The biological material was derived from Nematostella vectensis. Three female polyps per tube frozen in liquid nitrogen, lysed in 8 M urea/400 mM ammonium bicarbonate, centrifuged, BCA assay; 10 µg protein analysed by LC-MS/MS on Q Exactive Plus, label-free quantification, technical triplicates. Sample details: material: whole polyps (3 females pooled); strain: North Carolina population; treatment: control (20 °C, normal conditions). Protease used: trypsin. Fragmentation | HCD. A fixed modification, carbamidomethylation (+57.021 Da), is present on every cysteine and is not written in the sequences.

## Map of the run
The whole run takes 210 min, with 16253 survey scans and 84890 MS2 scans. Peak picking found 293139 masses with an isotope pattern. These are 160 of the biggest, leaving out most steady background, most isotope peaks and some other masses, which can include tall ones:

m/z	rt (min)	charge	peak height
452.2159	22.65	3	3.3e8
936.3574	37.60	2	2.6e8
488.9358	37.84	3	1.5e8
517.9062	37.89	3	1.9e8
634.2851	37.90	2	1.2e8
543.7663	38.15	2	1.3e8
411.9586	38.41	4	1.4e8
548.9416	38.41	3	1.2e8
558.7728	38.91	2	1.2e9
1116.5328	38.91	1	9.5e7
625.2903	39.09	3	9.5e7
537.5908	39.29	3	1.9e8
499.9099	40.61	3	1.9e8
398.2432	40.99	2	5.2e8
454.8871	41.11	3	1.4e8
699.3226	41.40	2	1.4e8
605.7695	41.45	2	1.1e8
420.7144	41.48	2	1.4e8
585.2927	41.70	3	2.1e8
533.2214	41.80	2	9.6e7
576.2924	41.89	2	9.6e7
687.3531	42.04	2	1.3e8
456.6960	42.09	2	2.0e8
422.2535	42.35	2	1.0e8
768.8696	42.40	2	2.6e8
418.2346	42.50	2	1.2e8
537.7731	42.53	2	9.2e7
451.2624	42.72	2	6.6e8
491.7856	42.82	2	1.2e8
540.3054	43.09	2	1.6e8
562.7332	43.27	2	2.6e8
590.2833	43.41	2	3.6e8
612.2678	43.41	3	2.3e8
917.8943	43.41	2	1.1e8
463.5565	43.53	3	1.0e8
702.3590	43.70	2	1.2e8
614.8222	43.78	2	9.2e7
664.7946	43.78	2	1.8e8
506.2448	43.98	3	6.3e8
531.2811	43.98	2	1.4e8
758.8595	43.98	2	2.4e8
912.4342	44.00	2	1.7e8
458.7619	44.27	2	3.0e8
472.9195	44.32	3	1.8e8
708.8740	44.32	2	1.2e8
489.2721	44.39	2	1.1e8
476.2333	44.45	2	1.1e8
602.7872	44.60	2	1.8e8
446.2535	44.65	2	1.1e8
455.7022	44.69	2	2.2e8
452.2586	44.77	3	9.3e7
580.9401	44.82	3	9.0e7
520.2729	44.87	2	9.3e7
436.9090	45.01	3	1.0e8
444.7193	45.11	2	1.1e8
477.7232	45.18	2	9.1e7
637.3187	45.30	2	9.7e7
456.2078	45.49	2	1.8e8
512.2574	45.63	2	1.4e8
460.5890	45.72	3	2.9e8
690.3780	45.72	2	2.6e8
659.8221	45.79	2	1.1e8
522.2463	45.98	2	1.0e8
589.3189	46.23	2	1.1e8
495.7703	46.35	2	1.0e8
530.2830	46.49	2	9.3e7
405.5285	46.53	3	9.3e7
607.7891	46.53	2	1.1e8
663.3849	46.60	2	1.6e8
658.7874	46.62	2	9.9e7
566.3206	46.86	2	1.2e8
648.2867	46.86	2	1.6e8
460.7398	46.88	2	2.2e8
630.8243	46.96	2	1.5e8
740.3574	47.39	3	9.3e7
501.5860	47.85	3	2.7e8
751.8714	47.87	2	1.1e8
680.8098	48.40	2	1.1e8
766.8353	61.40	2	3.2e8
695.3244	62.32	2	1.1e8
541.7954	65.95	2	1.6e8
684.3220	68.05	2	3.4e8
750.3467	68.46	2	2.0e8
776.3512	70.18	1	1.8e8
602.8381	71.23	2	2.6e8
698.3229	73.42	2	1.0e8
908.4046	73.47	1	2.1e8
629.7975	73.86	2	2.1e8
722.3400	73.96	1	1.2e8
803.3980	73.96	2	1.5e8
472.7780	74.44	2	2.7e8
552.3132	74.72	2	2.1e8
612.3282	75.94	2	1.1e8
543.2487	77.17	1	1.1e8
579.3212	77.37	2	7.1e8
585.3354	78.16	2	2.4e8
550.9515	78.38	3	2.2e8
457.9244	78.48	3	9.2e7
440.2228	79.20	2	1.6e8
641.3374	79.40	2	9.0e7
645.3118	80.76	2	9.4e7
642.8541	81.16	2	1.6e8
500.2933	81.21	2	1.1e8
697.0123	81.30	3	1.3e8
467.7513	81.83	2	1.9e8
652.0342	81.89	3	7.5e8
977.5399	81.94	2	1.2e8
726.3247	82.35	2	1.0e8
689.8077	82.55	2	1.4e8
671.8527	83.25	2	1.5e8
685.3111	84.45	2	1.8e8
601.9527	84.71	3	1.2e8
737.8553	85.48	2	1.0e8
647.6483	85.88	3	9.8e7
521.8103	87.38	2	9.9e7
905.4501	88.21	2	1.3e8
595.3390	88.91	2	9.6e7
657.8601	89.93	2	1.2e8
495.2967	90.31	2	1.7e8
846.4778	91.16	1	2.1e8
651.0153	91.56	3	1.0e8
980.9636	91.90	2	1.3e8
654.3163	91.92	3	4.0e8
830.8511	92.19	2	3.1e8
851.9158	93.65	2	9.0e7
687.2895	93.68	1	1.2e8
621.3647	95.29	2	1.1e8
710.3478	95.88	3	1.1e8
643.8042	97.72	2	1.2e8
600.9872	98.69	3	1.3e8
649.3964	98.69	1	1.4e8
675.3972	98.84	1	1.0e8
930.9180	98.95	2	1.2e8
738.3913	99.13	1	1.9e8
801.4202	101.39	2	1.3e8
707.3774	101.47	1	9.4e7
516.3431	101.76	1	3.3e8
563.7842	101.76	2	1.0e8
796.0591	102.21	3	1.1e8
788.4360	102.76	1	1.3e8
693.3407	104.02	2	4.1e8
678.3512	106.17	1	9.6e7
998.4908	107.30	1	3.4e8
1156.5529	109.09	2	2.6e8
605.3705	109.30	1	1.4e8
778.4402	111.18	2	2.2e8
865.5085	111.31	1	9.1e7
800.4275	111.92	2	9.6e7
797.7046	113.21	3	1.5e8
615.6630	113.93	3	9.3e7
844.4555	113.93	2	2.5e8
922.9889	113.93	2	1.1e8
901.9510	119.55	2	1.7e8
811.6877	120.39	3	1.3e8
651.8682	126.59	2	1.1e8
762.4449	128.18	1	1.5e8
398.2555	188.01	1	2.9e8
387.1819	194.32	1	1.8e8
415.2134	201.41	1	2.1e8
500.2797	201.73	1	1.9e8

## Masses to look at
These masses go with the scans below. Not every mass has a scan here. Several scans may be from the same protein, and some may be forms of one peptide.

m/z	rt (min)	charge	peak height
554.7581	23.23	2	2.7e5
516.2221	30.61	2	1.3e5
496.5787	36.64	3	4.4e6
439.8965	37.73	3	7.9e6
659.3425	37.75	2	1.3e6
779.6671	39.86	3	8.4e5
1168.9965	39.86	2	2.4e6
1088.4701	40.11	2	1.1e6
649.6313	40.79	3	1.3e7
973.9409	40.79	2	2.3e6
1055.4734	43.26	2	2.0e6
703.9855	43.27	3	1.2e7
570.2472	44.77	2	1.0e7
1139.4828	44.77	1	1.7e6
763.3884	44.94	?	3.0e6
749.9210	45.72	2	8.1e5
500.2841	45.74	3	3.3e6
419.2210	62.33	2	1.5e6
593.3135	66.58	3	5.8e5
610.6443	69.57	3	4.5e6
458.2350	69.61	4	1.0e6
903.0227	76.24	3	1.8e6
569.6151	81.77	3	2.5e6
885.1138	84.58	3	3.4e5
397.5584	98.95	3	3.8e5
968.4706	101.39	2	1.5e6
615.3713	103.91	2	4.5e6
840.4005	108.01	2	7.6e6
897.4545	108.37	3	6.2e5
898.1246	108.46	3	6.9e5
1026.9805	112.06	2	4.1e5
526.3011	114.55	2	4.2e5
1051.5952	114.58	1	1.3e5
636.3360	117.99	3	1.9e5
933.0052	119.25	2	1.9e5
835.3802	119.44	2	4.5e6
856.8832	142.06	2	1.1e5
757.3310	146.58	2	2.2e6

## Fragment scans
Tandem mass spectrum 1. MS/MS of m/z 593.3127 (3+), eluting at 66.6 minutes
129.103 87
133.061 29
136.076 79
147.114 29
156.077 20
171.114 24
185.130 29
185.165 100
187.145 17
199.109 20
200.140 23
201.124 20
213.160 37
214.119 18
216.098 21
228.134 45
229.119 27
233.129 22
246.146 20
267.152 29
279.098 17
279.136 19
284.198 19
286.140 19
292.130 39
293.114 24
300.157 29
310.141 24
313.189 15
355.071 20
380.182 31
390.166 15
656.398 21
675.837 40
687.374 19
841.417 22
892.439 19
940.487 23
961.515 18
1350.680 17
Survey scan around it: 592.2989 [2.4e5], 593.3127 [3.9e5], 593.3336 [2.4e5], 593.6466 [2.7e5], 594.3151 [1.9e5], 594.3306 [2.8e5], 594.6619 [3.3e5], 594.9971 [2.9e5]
Putative peptide: IVNTPYEVEMNVNKK
Certainty: 0.70
Other possibilities: anything else - 0.30
Marked peaks: y_1-18 = 129.103; imm Y = 136.076; y_1 = 147.114; a_2 = 185.165; b_2 = 213.160; internal-PYE = 390.166; y_11^2 = 675.837; y_8 = 961.515; y_11 = 1350.680

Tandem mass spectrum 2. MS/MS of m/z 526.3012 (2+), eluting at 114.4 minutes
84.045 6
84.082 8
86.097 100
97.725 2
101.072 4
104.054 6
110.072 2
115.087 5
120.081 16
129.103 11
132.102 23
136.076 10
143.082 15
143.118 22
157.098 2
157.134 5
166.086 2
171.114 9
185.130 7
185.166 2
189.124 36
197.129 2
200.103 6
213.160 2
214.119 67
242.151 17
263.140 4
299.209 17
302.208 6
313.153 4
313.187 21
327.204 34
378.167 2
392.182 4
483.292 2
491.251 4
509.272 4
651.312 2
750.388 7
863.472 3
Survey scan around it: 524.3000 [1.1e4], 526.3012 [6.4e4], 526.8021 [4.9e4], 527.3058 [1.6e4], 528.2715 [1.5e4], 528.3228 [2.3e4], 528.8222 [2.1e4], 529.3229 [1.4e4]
Putative peptide: MKLDYVLGL
Certainty: 0.98
Marked peaks: imm K-17 = 84.082; imm L/I = 86.097; imm M = 104.054; y_1 = 132.102; imm Y = 136.076; y_2-18 = 171.114; y_2 = 189.124; y_3 = 302.208; internal-DYV = 378.167; internal-LDY = 392.182; internal-LDYV = 491.251; b_6 = 750.388; b_7 = 863.472

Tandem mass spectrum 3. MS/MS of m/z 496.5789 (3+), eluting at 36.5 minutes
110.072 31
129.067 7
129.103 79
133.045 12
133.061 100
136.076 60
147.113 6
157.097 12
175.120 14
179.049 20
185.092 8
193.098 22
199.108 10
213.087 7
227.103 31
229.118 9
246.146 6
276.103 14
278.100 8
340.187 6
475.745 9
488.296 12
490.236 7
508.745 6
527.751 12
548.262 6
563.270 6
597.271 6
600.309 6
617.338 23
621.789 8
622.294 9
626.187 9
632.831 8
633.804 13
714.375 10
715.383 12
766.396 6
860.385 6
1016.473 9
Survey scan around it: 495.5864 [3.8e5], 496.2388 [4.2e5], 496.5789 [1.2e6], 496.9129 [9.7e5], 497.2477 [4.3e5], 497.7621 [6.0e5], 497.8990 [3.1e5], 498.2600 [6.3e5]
Putative peptide: GVYKEHNTSPEIN
Certainty: 0.65
Other possibilities: anything else - 0.35
Marked peaks: imm H = 110.072; a_2 = 129.103; y_1 = 133.061; imm Y = 136.076; b_2 = 157.097; internal-SP = 185.092; internal-PE-28 = 199.108; internal-PE = 227.103; y_2-17 = 229.118; y_2 = 246.146; internal-PEI = 340.187; b_9^2 = 508.745; b_10-18^2 = 548.262; b_11^2 = 621.789; b_11^2 13C = 622.294; b_9 = 1016.473

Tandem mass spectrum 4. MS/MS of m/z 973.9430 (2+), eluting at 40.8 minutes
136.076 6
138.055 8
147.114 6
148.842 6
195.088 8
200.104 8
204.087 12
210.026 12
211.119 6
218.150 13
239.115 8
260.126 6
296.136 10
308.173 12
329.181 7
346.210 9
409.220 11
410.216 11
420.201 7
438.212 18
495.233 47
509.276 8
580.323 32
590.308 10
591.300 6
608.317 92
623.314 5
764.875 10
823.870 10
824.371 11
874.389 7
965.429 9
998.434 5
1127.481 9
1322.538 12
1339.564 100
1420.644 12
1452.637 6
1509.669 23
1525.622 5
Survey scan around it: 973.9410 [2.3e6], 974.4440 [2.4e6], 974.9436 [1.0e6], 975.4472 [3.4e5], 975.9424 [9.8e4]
Putative peptide: AQTHGIPDETCNNYQAK
Certainty: 0.99
Marked peaks: imm Y = 136.076; y_1 = 147.114; internal-HG = 195.088; b_2 = 200.104; internal-TH-28 = 211.119; y_2 = 218.150; internal-TH = 239.115; internal-THG = 296.136; internal-HGI = 308.173; y_3-17 = 329.181; y_3 = 346.210; internal-THGI = 409.220; a_4 = 410.216; b_4-18 = 420.201; b_4 = 438.212; b_5 = 495.233; y_4 = 509.276; a_6 = 580.323; b_6-18 = 590.308; b_6 = 608.317; y_5 = 623.314; y_14^2 = 823.870; y_14^2 13C = 824.371; y_15^2 = 874.389; precursor-17^2 = 965.429; y_8 = 998.434; y_9 = 1127.481; y_11-17 = 1322.538; y_11 = 1339.564; y_12 = 1452.637; y_13 = 1509.669

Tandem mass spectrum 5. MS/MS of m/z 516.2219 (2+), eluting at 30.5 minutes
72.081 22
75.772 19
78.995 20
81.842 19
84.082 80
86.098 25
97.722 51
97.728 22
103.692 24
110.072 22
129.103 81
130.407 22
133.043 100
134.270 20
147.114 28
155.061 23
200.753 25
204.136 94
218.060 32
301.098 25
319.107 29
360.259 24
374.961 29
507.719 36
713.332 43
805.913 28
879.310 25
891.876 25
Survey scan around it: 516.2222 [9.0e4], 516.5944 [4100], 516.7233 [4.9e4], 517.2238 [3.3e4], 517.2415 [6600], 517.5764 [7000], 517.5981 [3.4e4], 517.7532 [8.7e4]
Putative peptide: CGTCTTFGK
Certainty: 0.98
Marked peaks: imm K-17 = 84.082; y_1-18 = 129.103; a_1 = 133.043; y_1 = 147.114; y_2 = 204.136; b_2 = 218.060; b_3-18 = 301.098; b_3 = 319.107; y_6 = 713.332

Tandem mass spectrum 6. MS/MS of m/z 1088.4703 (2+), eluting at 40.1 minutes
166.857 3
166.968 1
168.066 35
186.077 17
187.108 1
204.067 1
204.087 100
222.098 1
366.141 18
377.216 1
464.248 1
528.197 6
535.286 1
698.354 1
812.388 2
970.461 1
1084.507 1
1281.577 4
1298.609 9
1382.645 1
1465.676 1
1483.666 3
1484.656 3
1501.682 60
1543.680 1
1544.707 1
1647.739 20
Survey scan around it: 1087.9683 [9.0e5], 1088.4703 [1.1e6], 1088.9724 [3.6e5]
Putative peptide: DVN[Glycan:HexNAc2Hex2Fuc1]GTNYASTTR selected as M+1
Certainty: 0.90
Marked peaks: oxonium HexNAc-2H2O = 168.066; oxonium HexNAc-H2O = 186.077; a_2 = 187.108; oxonium HexNAc = 204.087; oxonium HexHexNAc = 366.141; y_3 = 377.216; y_4 = 464.248; oxonium Hex2HexNAc = 528.197; y_5 = 535.286; y_6 = 698.354; y_7 = 812.388; y_9 = 970.461; y_10 = 1084.507; Y0 = 1298.609; Y1 = 1501.682; Y1+Fuc = 1647.739

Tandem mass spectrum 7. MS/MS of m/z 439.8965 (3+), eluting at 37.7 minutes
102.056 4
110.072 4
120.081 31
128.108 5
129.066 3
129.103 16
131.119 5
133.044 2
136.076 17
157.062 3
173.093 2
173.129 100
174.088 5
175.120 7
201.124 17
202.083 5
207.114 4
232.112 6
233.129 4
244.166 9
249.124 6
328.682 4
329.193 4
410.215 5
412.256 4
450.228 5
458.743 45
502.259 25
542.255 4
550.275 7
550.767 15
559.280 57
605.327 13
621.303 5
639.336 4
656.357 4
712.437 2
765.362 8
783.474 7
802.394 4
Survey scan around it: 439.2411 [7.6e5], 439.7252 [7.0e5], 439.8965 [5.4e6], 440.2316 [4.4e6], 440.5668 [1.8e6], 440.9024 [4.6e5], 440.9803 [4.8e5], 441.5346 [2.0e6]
Putative peptide: SLNSPYGGGRPGR
Certainty: 0.99
Marked peaks: imm Y = 136.076; a_2 = 173.129; internal-NS-28 = 174.088; y_1 = 175.120; b_2 = 201.124; internal-NS = 202.083; y_7^2 = 328.682; y_3 = 329.193; y_8^2 = 410.215; y_9-17^2 = 450.228; y_9^2 = 458.743; y_10^2 = 502.259; y_11-18^2 = 550.275; y_11-17^2 = 550.767; y_11^2 = 559.280; y_7-17 = 639.336; y_7 = 656.357; y_8-17 = 802.394

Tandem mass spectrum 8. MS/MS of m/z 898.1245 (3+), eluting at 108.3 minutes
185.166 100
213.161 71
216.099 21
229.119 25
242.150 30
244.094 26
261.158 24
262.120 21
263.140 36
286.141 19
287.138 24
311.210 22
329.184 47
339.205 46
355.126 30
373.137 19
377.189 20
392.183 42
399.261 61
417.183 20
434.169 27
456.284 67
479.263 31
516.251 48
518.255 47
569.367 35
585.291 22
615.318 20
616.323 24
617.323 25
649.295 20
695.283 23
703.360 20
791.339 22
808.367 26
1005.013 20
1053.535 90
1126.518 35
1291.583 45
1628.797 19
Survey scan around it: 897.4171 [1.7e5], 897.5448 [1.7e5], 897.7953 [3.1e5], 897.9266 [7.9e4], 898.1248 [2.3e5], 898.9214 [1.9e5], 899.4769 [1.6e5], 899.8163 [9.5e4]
Putative peptide: LVEDQPPGNLPYLKPDDVQYFDK selected as M+2
Certainty: 0.60
Other possibilities: anything else - 0.40
Marked peaks: a_2 = 185.166; b_2 = 213.161; internal-EDQ-18 = 355.126; internal-EDQ = 373.137; y_3-17 = 392.183; internal-PPGNL = 479.263; b_5 = 585.291; y_17^2 = 1005.013; y_18^2 = 1053.535; y_9 = 1126.518

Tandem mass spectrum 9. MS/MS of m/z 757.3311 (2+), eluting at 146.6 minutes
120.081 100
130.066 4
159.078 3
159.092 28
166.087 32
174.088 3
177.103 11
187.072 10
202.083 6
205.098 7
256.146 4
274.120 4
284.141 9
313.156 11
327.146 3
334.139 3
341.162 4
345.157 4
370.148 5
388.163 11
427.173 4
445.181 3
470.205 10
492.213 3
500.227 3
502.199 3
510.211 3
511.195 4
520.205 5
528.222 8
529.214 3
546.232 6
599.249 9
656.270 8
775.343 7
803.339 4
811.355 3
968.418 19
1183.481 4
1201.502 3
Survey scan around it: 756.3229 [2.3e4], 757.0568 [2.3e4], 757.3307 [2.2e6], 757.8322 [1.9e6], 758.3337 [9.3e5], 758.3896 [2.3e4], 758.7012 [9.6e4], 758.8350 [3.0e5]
Putative peptide: NSWGTPWGEEGFF
Certainty: 0.99
Marked peaks: imm F = 120.081; internal-GT = 159.078; imm W = 159.092; y_1 = 166.087; a_2 = 174.088; internal-GF-28 = 177.103; internal-GE = 187.072; b_2 = 202.083; internal-GF = 205.098; internal-PW-28 = 256.146; internal-SW = 274.120; internal-PW = 284.141; y_2 = 313.156; internal-WGT-18 = 327.146; internal-EGF = 334.139; internal-PWG = 341.162; internal-WGT = 345.157; b_3 = 388.163; b_4-18 = 427.173; b_4 = 445.181; internal-PWGE = 470.205; internal-WGEE = 502.199; b_5-18 = 528.222; b_5 = 546.232; internal-PWGEE = 599.249; internal-PWGEEG = 656.270; b_7-18 = 811.355; y_8 = 968.418; b_11-18 = 1183.481; b_11 = 1201.502

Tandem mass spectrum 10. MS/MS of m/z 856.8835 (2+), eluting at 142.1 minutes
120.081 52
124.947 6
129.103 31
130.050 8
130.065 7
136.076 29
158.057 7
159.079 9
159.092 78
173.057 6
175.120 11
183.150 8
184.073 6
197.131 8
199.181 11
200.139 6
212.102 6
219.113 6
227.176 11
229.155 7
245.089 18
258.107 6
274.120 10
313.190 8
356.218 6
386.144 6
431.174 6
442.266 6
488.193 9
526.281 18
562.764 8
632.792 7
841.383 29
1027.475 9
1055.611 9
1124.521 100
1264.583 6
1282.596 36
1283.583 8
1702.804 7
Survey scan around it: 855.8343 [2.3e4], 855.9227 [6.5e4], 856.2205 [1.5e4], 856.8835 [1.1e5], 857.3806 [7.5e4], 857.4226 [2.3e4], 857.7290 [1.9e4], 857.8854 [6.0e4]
Putative peptide: [Carbamyl]-NSWGTPWGEEGFFR
Certainty: 0.85
Other possibilities: anything else - 0.15
Marked peaks: imm F = 120.081; b_1 = 158.057; internal-GT = 159.079; imm W = 159.092; y_1 = 175.120; b_2 = 245.089; internal-SW = 274.120; b_3 = 431.174; b_4 = 488.193; y_4 = 526.281; y_9^2 = 562.764; y_11-18^2 = 632.792; y_7 = 841.383; y_8 = 1027.475; y_9 = 1124.521; y_11-18 = 1264.583; y_11 = 1282.596

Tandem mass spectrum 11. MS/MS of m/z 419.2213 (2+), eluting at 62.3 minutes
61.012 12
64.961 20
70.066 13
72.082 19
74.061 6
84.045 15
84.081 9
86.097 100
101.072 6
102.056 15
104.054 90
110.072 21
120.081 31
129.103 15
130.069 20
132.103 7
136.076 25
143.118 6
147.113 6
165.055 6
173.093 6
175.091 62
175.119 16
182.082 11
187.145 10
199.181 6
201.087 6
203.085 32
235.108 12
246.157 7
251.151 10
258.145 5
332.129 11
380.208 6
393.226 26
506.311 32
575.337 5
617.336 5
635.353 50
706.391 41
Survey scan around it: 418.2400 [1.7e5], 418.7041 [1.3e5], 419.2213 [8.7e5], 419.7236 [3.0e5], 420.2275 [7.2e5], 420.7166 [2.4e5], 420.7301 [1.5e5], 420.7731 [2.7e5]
Putative peptide: MAEIFAR
Certainty: 0.99
Marked peaks: imm E-18 = 84.045; imm L/I = 86.097; imm E = 102.056; imm M = 104.054; imm F = 120.081; internal-AE-28 = 173.093; a_2 = 175.091; y_1 = 175.119; internal-AE = 201.087; b_2 = 203.085; y_2 = 246.157; b_3 = 332.129; y_3 = 393.226; y_4 = 506.311; y_5 = 635.353; y_6 = 706.391

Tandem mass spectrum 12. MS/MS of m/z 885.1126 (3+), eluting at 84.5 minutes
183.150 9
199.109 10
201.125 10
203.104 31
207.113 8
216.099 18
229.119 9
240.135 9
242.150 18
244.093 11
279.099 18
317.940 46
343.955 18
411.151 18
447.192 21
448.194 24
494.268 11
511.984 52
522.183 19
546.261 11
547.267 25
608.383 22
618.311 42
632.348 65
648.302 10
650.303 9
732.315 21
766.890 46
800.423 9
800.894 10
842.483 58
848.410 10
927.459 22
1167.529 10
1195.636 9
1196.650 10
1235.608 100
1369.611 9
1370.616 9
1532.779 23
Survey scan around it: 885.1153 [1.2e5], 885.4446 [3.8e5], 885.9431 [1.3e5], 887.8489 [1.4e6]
Putative peptide: IGSQDSLVASYPTVPNDEKNTYVR
Certainty: 0.60
Other possibilities: anything else - 0.40
Marked peaks: b_3-18 = 240.135; y_10^2 = 618.311; y_13^2 = 766.890; b_8 = 800.423; y_14^2 = 848.410; y_16^2 = 927.459; y_10 = 1235.608; y_13 = 1532.779

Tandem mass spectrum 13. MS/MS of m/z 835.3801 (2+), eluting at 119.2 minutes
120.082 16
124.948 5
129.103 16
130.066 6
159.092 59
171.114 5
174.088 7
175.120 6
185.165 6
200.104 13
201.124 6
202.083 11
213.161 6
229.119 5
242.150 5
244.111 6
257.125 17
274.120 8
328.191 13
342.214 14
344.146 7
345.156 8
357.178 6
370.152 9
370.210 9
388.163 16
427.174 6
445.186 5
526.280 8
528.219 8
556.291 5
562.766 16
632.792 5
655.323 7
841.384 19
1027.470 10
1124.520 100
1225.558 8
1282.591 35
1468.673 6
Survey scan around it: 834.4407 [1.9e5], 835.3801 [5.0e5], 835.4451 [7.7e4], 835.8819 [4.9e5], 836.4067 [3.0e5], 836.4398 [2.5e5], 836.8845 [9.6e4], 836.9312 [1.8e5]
Compared with scan 10, the neutral mass is about 43.01 Da lighter. The peaks in common include scan 10's y_1, y_4, y_7, y_8, y_9, y_9^2 and y_11. Moved by the same mass: that scan's b_2 to 202.083, b_3 to 388.163, b_4 to 445.186.
Putative peptide: NSWGTPWGEEGFFR
Certainty: 0.99
Marked peaks: imm F = 120.082; imm W = 159.092; a_2 = 174.088; y_1 = 175.120; b_2 = 202.083; internal-WG = 244.111; internal-SW = 274.120; internal-WGT = 345.156; b_3-18 = 370.152; b_3 = 388.163; b_4-18 = 427.174; b_4 = 445.186; y_4 = 526.280; b_5-18 = 528.219; y_9^2 = 562.766; y_11-18^2 = 632.792; y_5 = 655.323; y_7 = 841.384; y_8 = 1027.470; y_9 = 1124.520; y_11 = 1282.591; y_12 = 1468.673

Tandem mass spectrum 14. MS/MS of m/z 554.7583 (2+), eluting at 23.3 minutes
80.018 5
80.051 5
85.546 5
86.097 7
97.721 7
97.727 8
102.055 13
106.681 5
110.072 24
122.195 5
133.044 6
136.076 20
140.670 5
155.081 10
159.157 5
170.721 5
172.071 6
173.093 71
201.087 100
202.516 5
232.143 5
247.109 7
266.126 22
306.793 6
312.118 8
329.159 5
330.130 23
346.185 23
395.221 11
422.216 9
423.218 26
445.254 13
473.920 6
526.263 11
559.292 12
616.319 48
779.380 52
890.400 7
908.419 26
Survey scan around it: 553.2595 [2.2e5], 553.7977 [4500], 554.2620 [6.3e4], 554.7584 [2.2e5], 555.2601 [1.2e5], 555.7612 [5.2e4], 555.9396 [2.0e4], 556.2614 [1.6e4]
Putative peptide: AEEYGNVNGR
Certainty: 0.99
Marked peaks: imm E = 102.055; imm Y = 136.076; internal-GN = 172.071; a_2 = 173.093; b_2 = 201.087; y_2 = 232.143; b_3-18 = 312.118; y_3-17 = 329.159; b_3 = 330.130; y_3 = 346.185; y_4 = 445.254; y_5 = 559.292; y_6 = 616.319; y_7 = 779.380; y_8 = 908.419

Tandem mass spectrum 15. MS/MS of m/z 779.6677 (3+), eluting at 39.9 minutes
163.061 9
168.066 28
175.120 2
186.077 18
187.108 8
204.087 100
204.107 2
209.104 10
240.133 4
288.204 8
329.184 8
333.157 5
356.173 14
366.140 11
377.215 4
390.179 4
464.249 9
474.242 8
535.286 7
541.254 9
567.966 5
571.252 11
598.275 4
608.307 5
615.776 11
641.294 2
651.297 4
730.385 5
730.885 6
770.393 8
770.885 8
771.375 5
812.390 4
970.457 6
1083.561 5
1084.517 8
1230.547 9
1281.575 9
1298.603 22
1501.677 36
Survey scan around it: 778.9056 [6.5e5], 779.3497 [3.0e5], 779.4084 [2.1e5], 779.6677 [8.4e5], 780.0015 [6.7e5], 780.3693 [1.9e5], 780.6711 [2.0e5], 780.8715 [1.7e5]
Putative peptide: DVN[Glycan:HexNAc2Hex3Fuc1]GTNYASTTR
Certainty: 0.90
Marked peaks: oxonium HexNAc-2H2O = 168.066; y_1 = 175.120; oxonium HexNAc-H2O = 186.077; a_2 = 187.108; oxonium HexNAc = 204.087; oxonium HexHexNAc = 366.140; y_3 = 377.215; y_4 = 464.249; y_5 = 535.286; y_7 = 812.390; y_9 = 970.457; y_10 = 1084.517; Y0 = 1298.603; Y1 = 1501.677

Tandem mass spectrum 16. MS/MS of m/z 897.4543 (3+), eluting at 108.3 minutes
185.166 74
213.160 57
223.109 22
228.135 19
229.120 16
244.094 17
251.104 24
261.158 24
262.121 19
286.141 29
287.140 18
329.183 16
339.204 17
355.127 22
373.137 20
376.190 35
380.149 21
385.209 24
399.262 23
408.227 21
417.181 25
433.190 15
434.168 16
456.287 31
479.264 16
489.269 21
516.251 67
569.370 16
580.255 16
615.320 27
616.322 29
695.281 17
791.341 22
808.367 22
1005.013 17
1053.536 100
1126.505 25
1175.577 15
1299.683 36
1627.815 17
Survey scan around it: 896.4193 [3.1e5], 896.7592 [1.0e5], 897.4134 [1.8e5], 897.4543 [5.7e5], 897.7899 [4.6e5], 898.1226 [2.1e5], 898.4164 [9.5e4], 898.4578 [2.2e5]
Putative peptide: LVEDQPPGNLPYLKPDDVQYFDK
Certainty: 0.60
Other possibilities: anything else - 0.40
Marked peaks: a_2 = 185.166; b_2 = 213.160; internal-EDQ-18 = 355.127; internal-EDQ = 373.137; internal-PPGNL = 479.264; y_17^2 = 1005.013; y_18^2 = 1053.536; y_9 = 1126.505; y_13 = 1627.815

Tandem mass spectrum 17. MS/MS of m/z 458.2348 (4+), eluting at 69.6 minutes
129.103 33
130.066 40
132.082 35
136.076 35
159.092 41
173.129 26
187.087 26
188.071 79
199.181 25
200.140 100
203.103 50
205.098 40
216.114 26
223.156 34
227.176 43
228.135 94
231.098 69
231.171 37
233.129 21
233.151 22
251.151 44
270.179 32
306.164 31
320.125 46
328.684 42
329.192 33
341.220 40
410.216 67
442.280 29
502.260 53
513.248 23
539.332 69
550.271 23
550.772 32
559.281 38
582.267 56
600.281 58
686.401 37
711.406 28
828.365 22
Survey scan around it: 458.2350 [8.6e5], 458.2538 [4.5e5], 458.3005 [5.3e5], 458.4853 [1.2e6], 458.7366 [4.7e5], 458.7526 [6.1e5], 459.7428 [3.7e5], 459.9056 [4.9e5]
Against scan 7, the neutral mass is about 512.24 Da heavier. Shared peaks include scan 7's y_3, y_7^2, y_8^2, y_10^2 and y_11^2.
Putative peptide: HIDFSLNSPYGGGRPGR
Certainty: 0.99
Marked peaks: imm Y = 136.076; a_2 = 223.156; b_2 = 251.151; y_9^3 = 306.164; y_7^2 = 328.684; y_3 = 329.192; y_8^2 = 410.216; y_10^2 = 502.260; b_4 = 513.248; y_11-18^2 = 550.271; y_11-17^2 = 550.772; y_11^2 = 559.281; b_5-18 = 582.267; b_5 = 600.281

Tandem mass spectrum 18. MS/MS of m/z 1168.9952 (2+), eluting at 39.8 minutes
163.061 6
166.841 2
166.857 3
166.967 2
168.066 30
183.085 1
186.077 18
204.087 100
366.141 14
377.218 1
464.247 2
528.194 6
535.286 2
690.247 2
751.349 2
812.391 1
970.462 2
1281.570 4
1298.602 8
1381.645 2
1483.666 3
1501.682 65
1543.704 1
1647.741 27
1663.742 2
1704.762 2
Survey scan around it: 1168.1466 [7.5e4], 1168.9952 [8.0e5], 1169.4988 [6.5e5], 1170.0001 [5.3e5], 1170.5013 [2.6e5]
Putative peptide: DVN[Glycan:HexNAc2Hex3Fuc1]GTNYASTTR
Certainty: 0.90
Marked peaks: oxonium HexNAc-2H2O = 168.066; oxonium HexNAc-H2O = 186.077; oxonium HexNAc = 204.087; oxonium HexHexNAc = 366.141; y_3 = 377.218; y_4 = 464.247; oxonium Hex2HexNAc = 528.194; y_5 = 535.286; Y1^2 = 751.349; y_7 = 812.391; y_9 = 970.462; Y0 = 1298.602; Y1 = 1501.682; Y1+Fuc = 1647.741; Y2 = 1704.762

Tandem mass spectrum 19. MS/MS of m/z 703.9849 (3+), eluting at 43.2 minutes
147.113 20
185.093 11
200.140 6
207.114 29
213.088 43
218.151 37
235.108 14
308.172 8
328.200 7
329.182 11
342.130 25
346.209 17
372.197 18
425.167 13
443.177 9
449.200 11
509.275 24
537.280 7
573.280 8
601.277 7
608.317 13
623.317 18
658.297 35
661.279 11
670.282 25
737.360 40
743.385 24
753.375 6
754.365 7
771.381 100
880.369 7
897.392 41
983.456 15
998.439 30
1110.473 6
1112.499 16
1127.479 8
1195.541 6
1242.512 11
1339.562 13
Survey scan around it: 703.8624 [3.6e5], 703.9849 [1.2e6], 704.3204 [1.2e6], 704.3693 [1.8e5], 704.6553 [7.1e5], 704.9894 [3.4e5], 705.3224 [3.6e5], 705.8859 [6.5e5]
Relative to scan 4, the neutral mass is about 163.06 Da heavier. Recurring here: scan 4's y_1, y_2, y_3, y_4, y_5, y_8, y_9 and y_11. Moved by the same mass: that scan's b_4 to 601.277 (b_5 here), b_5 to 658.297 (b_6 here), b_6 to 771.381 (b_7 here).
Putative peptide: YAQTHGIPDETCNNYQAK
Certainty: 0.99
Marked peaks: y_1 = 147.113; internal-PD-28 = 185.093; y_2-18 = 200.140; a_2 = 207.114; internal-PD = 213.088; y_2 = 218.151; b_2 = 235.108; internal-HGI = 308.172; y_3-18 = 328.200; y_3-17 = 329.182; internal-PDE = 342.130; y_3 = 346.209; internal-PDET = 443.177; y_7^2 = 449.200; y_4 = 509.275; a_5 = 573.280; b_5 = 601.277; y_5 = 623.317; b_6 = 658.297; y_11-18^2 = 661.279; y_11^2 = 670.282; y_6 = 737.360; a_7 = 743.385; b_7-18 = 753.375; b_7 = 771.381; y_7-17 = 880.369; y_7 = 897.392; b_9 = 983.456; y_8 = 998.439; b_10 = 1112.499; y_9 = 1127.479; b_11-18 = 1195.541; y_10 = 1242.512; y_11 = 1339.562

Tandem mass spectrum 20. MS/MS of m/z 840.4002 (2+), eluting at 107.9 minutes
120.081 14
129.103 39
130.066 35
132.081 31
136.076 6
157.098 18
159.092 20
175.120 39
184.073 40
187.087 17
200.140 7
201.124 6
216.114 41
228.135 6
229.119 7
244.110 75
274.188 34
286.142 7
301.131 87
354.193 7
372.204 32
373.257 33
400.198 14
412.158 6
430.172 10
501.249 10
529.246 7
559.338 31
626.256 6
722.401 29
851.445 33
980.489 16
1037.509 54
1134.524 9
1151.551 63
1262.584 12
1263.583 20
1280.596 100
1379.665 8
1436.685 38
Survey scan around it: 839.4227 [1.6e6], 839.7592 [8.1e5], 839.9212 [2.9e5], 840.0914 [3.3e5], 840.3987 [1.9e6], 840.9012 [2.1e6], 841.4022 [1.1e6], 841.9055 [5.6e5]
Putative peptide: GWGVENGEEYWVVR
Certainty: 0.99
Marked peaks: internal-GV-28 = 129.103; imm Y = 136.076; internal-GV = 157.098; imm W = 159.092; y_1 = 175.120; internal-VE-28 = 201.124; a_2 = 216.114; internal-VE = 229.119; b_2 = 244.110; y_2 = 274.188; internal-GVE = 286.142; b_3 = 301.131; a_4 = 372.204; y_3 = 373.257; b_4 = 400.198; a_5 = 501.249; b_5 = 529.246; y_4 = 559.338; b_6-17 = 626.256; y_5 = 722.401; y_6 = 851.445; y_7 = 980.489; y_8 = 1037.509; y_9-17 = 1134.524; y_9 = 1151.551; y_10-18 = 1262.584; y_10 = 1280.596; y_11 = 1379.665; y_12 = 1436.685

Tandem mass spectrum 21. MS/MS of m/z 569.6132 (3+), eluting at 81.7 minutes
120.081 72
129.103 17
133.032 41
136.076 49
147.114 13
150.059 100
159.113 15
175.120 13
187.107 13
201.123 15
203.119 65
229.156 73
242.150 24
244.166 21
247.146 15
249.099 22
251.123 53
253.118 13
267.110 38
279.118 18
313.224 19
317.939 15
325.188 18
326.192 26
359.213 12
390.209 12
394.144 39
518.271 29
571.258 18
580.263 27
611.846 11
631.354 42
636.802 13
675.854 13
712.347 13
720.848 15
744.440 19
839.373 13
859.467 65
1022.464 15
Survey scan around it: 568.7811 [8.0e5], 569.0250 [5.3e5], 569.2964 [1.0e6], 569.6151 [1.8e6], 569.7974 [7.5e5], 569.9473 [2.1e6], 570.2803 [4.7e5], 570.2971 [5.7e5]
Putative peptide: EHNTSPEINHIVSVM
Certainty: 0.85
Other possibilities: anything else - 0.15
Marked peaks: y_1 = 150.059; b_2-18 = 249.099; b_2 = 267.110; b_10-18^2 = 571.258; b_10^2 = 580.263; b_11^2 = 636.802; y_13-17^2 = 712.347; b_9 = 1022.464

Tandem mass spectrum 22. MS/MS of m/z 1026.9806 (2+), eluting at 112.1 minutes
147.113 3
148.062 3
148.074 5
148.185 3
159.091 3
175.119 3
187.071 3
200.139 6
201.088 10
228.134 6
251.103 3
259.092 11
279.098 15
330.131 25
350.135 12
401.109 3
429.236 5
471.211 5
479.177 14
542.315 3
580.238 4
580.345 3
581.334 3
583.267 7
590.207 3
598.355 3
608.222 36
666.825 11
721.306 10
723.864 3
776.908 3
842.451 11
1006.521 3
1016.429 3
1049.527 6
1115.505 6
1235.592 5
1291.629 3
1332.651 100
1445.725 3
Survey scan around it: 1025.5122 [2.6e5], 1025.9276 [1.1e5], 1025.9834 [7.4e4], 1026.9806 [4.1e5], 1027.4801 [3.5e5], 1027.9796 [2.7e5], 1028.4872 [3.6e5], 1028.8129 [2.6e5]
Putative peptide: DYAEEIPGESSNMLAEVAK
Certainty: 0.90
Marked peaks: y_1 = 147.113; internal-GE = 187.071; y_2-18 = 200.139; internal-AE = 201.088; a_2 = 251.103; internal-EE = 259.092; b_2 = 279.098; internal-AEE = 330.131; b_3 = 350.135; y_4-17 = 429.236; b_4 = 479.177; b_5-18 = 590.207; b_5 = 608.222; y_13^2 = 666.825; b_6 = 721.306; y_10 = 1049.527; y_12 = 1235.592; y_13 = 1332.651; y_14 = 1445.725

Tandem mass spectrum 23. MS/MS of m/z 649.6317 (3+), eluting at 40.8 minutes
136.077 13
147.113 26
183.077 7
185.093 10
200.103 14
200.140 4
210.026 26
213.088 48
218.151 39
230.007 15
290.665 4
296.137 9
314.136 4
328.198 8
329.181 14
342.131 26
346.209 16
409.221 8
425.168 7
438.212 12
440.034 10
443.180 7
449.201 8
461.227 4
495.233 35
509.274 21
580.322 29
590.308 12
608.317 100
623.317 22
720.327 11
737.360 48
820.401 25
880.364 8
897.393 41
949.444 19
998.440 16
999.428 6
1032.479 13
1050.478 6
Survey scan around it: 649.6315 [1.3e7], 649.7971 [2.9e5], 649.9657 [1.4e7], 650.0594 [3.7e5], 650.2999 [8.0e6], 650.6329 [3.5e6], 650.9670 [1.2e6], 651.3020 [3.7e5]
The same neutral mass as scan 4, in a different charge state and at about the same time. The peaks in common include scan 4's b_5, b_6, y_1, y_2, y_3, y_4, y_5 and y_8.
Putative peptide: AQTHGIPDETCNNYQAK
Certainty: 0.99
Marked peaks: imm Y = 136.077; y_1 = 147.113; b_2-17 = 183.077; internal-PD-28 = 185.093; b_2 = 200.103; y_2-18 = 200.140; internal-PD = 213.088; y_2 = 218.151; internal-THG = 296.137; y_3-18 = 328.198; y_3-17 = 329.181; internal-PDE = 342.131; y_3 = 346.209; internal-THGI = 409.221; b_4 = 438.212; internal-PDET = 443.180; y_7^2 = 449.201; b_5 = 495.233; y_4 = 509.274; a_6 = 580.322; b_6-18 = 590.308; b_6 = 608.317; y_5 = 623.317; y_6-17 = 720.327; y_6 = 737.360; b_8 = 820.401; y_7-17 = 880.364; y_7 = 897.393; b_9 = 949.444; y_8 = 998.440; b_10-18 = 1032.479

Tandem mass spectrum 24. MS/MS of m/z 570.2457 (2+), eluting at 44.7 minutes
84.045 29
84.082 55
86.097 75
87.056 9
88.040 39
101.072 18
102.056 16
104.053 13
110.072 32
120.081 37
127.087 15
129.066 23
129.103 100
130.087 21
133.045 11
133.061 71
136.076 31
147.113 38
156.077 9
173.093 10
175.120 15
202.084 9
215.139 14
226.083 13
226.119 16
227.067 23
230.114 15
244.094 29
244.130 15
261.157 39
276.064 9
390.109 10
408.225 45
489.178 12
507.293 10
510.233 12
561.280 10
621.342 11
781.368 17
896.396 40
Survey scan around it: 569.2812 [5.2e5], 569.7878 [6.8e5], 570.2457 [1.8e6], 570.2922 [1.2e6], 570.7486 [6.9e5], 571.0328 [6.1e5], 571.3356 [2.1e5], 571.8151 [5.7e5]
Putative peptide: DQDCNVFNK
Certainty: 0.99
Marked peaks: imm Q-17 = 84.045; imm K-17 = 84.082; imm N = 87.056; a_1 = 88.040; imm Q = 101.072; imm F = 120.081; y_1-18 = 129.103; y_1-17 = 130.087; imm C(cam) = 133.045; y_1 = 147.113; b_2-18 = 226.083; b_2-17 = 227.067; b_2 = 244.094; y_2-17 = 244.130; y_2 = 261.157; internal-DCN = 390.109; y_3 = 408.225; internal-DCNV = 489.178; y_4 = 507.293; y_5 = 621.342; y_6 = 781.368; y_7 = 896.396

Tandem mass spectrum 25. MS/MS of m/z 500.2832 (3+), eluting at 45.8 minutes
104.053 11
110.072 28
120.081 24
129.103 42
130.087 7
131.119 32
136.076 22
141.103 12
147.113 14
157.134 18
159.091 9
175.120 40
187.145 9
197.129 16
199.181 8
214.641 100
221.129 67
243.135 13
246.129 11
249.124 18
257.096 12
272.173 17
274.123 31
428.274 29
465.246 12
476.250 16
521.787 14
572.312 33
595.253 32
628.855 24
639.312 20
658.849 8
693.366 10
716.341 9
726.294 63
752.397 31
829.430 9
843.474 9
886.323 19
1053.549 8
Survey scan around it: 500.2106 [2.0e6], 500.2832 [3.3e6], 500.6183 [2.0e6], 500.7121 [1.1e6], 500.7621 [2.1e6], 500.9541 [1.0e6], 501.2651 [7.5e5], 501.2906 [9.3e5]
Putative peptide: ELLTLEEKDPRR
Certainty: 0.99
Marked peaks: y_1 = 175.120; y_3^2 = 214.641; b_2 = 243.135; y_3 = 428.274; y_7^2 = 465.246; y_8^2 = 521.787; y_9^2 = 572.312; y_10^2 = 628.855; b_9-18 = 1053.549

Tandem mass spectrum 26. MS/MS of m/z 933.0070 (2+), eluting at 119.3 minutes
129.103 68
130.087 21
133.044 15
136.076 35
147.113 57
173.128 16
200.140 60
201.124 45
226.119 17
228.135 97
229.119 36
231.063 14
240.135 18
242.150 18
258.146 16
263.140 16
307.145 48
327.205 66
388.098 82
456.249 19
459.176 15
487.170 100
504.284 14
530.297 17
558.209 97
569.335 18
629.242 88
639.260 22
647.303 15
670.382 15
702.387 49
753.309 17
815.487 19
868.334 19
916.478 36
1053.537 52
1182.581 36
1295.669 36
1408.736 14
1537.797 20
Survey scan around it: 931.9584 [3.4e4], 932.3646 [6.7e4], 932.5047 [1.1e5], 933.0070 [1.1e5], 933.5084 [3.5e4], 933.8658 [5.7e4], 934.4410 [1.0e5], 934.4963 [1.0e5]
Putative peptide: NLVEIIEHGLVDEQQK selected as M+1
Certainty: 0.99
Marked peaks: y_1-18 = 129.103; y_1-17 = 130.087; y_1 = 147.113; a_2 = 200.140; b_2 = 228.135; y_2-17 = 258.146; b_3 = 327.205; b_4 = 456.249; b_5 = 569.335; y_5 = 647.303; y_8 = 916.478; y_9 = 1053.537; y_10 = 1182.581; y_11 = 1295.669; y_12 = 1408.736; y_13 = 1537.797

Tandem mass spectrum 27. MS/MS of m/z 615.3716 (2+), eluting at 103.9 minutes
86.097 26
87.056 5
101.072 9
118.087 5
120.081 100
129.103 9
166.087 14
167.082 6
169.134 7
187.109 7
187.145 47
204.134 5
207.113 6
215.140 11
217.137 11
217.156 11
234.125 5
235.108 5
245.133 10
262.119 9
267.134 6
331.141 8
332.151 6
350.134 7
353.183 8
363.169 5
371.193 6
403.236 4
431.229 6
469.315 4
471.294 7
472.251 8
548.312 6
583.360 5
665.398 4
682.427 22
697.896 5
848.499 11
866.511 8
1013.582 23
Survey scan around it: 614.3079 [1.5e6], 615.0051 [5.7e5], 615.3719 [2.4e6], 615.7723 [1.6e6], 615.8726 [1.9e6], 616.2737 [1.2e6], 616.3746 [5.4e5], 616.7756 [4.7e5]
Putative peptide: KQLVNVPSFVV
Certainty: 0.99
Marked peaks: imm L/I = 86.097; imm N = 87.056; imm Q = 101.072; y_1 = 118.087; imm F = 120.081; internal-SF-28 = 207.113; y_2 = 217.156; internal-SF = 235.108; internal-VPSF = 431.229; b_4 = 469.315; y_5 = 548.312; b_5 = 583.360; b_6-17 = 665.398; b_6 = 682.427; b_8-18 = 848.499; b_8 = 866.511; b_9 = 1013.582

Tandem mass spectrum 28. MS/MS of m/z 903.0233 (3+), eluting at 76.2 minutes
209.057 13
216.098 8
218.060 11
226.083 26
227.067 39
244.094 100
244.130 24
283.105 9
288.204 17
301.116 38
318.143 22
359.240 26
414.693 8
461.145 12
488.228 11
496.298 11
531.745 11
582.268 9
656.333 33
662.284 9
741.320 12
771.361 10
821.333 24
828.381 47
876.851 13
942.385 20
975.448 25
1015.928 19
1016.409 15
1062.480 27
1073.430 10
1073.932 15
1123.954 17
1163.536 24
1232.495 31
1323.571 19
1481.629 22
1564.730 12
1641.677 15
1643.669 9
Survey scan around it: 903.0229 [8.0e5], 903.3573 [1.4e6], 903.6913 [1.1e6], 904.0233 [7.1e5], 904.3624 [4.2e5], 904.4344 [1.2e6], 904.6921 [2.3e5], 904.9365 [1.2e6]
Putative peptide: DQGCTDFNQCGTCTSFGDCHAIR
Certainty: 0.99
Marked peaks: a_2 = 216.098; internal-GC = 218.060; b_2-18 = 226.083; b_2-17 = 227.067; b_2 = 244.094; b_3-18 = 283.105; y_2 = 288.204; b_3 = 301.116; y_3 = 359.240; y_7^2 = 414.693; b_4 = 461.145; y_8^2 = 488.228; y_4 = 496.298; y_9^2 = 531.745; y_10^2 = 582.268; y_5 = 656.333; y_11^2 = 662.284; y_13^2 = 741.320; y_6 = 771.361; y_14^2 = 821.333; y_7 = 828.381; y_15-17^2 = 876.851; y_16^2 = 942.385; y_8 = 975.448; y_17^2 = 1015.928; y_9 = 1062.480; y_18^2 = 1073.430; y_18^2 13C = 1073.932; y_19^2 = 1123.954; y_10 = 1163.536; y_21^2 = 1232.495; y_11 = 1323.571; y_13 = 1481.629; y_14 = 1641.677

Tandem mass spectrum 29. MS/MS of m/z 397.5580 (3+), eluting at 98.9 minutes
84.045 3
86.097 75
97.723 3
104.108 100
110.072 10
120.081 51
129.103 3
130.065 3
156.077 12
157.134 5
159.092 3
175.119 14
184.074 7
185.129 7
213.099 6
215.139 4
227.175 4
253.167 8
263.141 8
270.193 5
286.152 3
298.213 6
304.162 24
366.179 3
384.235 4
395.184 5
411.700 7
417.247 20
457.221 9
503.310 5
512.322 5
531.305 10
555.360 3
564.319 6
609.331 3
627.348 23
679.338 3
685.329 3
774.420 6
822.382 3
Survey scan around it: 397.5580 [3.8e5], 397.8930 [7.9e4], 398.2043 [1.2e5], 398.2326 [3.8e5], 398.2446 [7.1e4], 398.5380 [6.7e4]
Putative peptide: LRIEDFLER
Certainty: 0.99
Marked peaks: imm E-18 = 84.045; imm L/I = 86.097; imm F = 120.081; y_1 = 175.119; b_2-17 = 253.167; b_2 = 270.193; y_2-18 = 286.152; y_2 = 304.162; y_3 = 417.247; b_4 = 512.322; y_4 = 564.319; b_5-18 = 609.331; b_5 = 627.348; y_5 = 679.338; b_6 = 774.420

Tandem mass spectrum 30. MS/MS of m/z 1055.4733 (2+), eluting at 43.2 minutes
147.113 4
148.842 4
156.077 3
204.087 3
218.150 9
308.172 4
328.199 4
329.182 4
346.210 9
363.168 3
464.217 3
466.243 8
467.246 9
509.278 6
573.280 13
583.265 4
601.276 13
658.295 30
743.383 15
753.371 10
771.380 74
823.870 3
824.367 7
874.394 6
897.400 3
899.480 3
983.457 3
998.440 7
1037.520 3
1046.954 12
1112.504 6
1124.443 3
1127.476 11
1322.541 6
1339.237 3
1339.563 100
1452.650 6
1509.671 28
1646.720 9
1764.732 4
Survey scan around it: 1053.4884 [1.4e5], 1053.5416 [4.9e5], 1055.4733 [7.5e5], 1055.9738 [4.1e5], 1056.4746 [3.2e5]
Same neutral mass as scan 19, in a different charge state and at about the same time. Shared peaks include scan 19's y_1, y_2, y_3, y_4, y_7, y_8, y_9 and y_11.
Putative peptide: YAQTHGIPDETCNNYQAK
Certainty: 0.99
Marked peaks: y_1 = 147.113; y_2 = 218.150; internal-HGI = 308.172; y_3-18 = 328.199; y_3-17 = 329.182; y_3 = 346.210; b_3 = 363.168; b_4 = 464.217; y_4 = 509.278; a_5 = 573.280; b_5-18 = 583.265; b_5 = 601.276; b_6 = 658.295; a_7 = 743.383; b_7-18 = 753.371; b_7 = 771.380; y_14^2 = 823.870; y_15^2 = 874.394; y_7 = 897.400; b_9 = 983.457; y_8 = 998.440; precursor-17^2 = 1046.954; b_10 = 1112.504; y_9 = 1127.476; y_11-17 = 1322.541; y_11 = 1339.563; y_12 = 1452.650; y_13 = 1509.671; y_14 = 1646.720; b_15 = 1764.732

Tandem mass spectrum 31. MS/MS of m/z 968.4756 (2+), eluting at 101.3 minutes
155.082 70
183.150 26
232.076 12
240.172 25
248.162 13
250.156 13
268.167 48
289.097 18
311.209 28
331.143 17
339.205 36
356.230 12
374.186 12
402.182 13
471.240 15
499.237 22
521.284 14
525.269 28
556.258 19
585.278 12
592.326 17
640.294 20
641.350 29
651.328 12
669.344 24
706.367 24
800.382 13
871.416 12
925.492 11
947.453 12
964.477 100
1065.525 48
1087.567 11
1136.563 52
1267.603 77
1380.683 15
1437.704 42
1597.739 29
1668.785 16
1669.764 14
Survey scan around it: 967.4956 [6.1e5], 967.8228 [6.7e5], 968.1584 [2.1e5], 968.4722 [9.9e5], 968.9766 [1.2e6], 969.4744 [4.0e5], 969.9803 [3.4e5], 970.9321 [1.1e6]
Putative peptide: GPIACGIMATPNLDNYTK
Certainty: 0.99
Marked peaks: b_2 = 155.082; internal-AC = 232.076; a_3 = 240.172; y_2 = 248.162; b_3-18 = 250.156; b_3 = 268.167; internal-ACG = 289.097; a_4 = 311.209; internal-CGI = 331.143; b_4 = 339.205; internal-IACG = 402.182; a_5 = 471.240; b_5 = 499.237; y_4 = 525.269; b_6 = 556.258; y_5 = 640.294; a_7 = 641.350; b_7-18 = 651.328; b_7 = 669.344; b_8 = 800.382; b_9 = 871.416; y_8-17 = 947.453; y_8 = 964.477; y_9 = 1065.525; y_10 = 1136.563; y_11 = 1267.603; y_12 = 1380.683; y_13 = 1437.704; y_14 = 1597.739; y_15 = 1668.785

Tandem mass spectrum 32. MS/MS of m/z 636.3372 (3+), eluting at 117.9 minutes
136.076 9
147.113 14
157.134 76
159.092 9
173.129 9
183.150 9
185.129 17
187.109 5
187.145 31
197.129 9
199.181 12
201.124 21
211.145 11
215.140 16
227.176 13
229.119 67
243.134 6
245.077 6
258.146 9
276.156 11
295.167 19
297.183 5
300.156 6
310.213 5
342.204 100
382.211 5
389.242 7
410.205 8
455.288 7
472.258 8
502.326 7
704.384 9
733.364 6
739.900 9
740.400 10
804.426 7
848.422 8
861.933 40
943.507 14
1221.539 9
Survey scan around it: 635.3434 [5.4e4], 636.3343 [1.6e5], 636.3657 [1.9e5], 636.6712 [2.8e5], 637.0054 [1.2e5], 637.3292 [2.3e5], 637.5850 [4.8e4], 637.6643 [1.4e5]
Putative peptide: AIDESGRFDVISDLLEK
Certainty: 0.99
Marked peaks: y_1 = 147.113; a_2 = 157.134; b_2 = 185.129; y_2-18 = 258.146; y_2 = 276.156; b_3 = 300.156; internal-DLL = 342.204; y_3 = 389.242; y_4 = 502.326; y_6 = 704.384; y_13^2 = 739.900; y_13^2 13C = 740.400; y_14^2 = 804.426; y_15^2 = 861.933

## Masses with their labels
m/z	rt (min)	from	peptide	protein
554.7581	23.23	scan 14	AEEYGNVNGR	cathepsin X (A7SGN5)
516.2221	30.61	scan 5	CGTCTTFGK	cathepsin X (A7SGN5)
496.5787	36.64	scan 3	GVYKEHNTSPEIN (uncertain)	cathepsin X (A7SGN5), if the peptide is right
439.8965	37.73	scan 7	SLNSPYGGGRPGR	Small ribosomal subunit protein uS4 (A7SS49)
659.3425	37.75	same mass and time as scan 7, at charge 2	SLNSPYGGGRPGR	Small ribosomal subunit protein uS4 (A7SS49)
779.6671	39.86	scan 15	DVN[Glycan:HexNAc2Hex3Fuc1]GTNYASTTR	cathepsin X (A7SGN5)
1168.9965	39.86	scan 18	DVN[Glycan:HexNAc2Hex3Fuc1]GTNYASTTR	cathepsin X (A7SGN5)
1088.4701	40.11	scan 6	DVN[Glycan:HexNAc2Hex2Fuc1]GTNYASTTR selected as M+1	cathepsin X (A7SGN5)
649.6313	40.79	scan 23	AQTHGIPDETCNNYQAK	cathepsin X (A7SGN5)
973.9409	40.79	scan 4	AQTHGIPDETCNNYQAK	cathepsin X (A7SGN5)
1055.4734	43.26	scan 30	YAQTHGIPDETCNNYQAK	cathepsin X (A7SGN5)
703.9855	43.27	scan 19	YAQTHGIPDETCNNYQAK	cathepsin X (A7SGN5)
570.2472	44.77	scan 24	DQDCNVFNK	cathepsin X (A7SGN5)
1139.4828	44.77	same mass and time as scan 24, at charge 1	DQDCNVFNK	cathepsin X (A7SGN5)
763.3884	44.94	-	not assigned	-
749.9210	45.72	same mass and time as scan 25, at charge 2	ELLTLEEKDPRR	Small ribosomal subunit protein uS4 (A7SS49)
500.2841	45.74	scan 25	ELLTLEEKDPRR	Small ribosomal subunit protein uS4 (A7SS49)
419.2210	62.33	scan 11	MAEIFAR	cathepsin X (A7SGN5)
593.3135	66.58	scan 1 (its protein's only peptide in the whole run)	IVNTPYEVEMNVNKK (uncertain)	Transmembrane 9 superfamily member (A7RV70), if the peptide is right (rests on one peptide)
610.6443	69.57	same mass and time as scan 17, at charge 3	HIDFSLNSPYGGGRPGR	Small ribosomal subunit protein uS4 (A7SS49)
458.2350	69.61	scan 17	HIDFSLNSPYGGGRPGR	Small ribosomal subunit protein uS4 (A7SS49)
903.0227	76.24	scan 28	DQGCTDFNQCGTCTSFGDCHAIR	a variant or close relative of cathepsin X (A7SGN5)
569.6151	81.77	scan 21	EHNTSPEINHIVSVM	cathepsin X (A7SGN5)
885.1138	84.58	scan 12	IGSQDSLVASYPTVPNDEKNTYVR (uncertain)	Splicing factor 3B subunit 1 (A7S041), if the peptide is right
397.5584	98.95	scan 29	LRIEDFLER	Small ribosomal subunit protein uS4 (A7SS49)
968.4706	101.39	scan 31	GPIACGIMATPNLDNYTK	cathepsin X (A7SGN5)
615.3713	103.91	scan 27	KQLVNVPSFVV	Small ribosomal subunit protein uS4 (A7SS49)
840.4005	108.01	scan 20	GWGVENGEEYWVVR	cathepsin X (A7SGN5)
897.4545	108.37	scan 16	LVEDQPPGNLPYLKPDDVQYFDK (uncertain)	Splicing factor 3B subunit 1 (A7S041), if the peptide is right
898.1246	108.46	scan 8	LVEDQPPGNLPYLKPDDVQYFDK selected as M+2 (uncertain)	Splicing factor 3B subunit 1 (A7S041), if the peptide is right
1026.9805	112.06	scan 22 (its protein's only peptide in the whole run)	DYAEEIPGESSNMLAEVAK	omega-amidase (A7T002) (rests on one peptide)
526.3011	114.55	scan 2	MKLDYVLGL	Small ribosomal subunit protein uS4 (A7SS49)
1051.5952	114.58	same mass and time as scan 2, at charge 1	MKLDYVLGL	Small ribosomal subunit protein uS4 (A7SS49)
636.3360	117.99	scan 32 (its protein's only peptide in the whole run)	AIDESGRFDVISDLLEK	SH2 domain-containing protein (A7RGQ1) (rests on one peptide)
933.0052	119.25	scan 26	NLVEIIEHGLVDEQQK selected as M+1	Splicing factor 3B subunit 1 (A7S041)
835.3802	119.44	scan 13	NSWGTPWGEEGFFR	cathepsin X (A7SGN5)
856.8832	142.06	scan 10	[Carbamyl]-NSWGTPWGEEGFFR	cathepsin X (A7SGN5)
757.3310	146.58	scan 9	NSWGTPWGEEGFF	cathepsin X (A7SGN5)

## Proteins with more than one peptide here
- Scans 2, 7, 17, 25, 27 and 29: 6 peptides of Small ribosomal subunit protein uS4 (NEMVEDRAFT_v1g237468, A7SS49). These scans cover residues 56-67, 89-105, 136-146 and 153-169 of its 190 residues.
- Scans 4, 5, 6, 9, 10, 11, 13, 14, 15, 18, 19, 20, 21, 23, 24, 28, 30 and 31: 13 peptides of cathepsin X (NEMVEDRAFT_v1g117697, A7SGN5) or of its close relatives. Scan 3 may belong here too.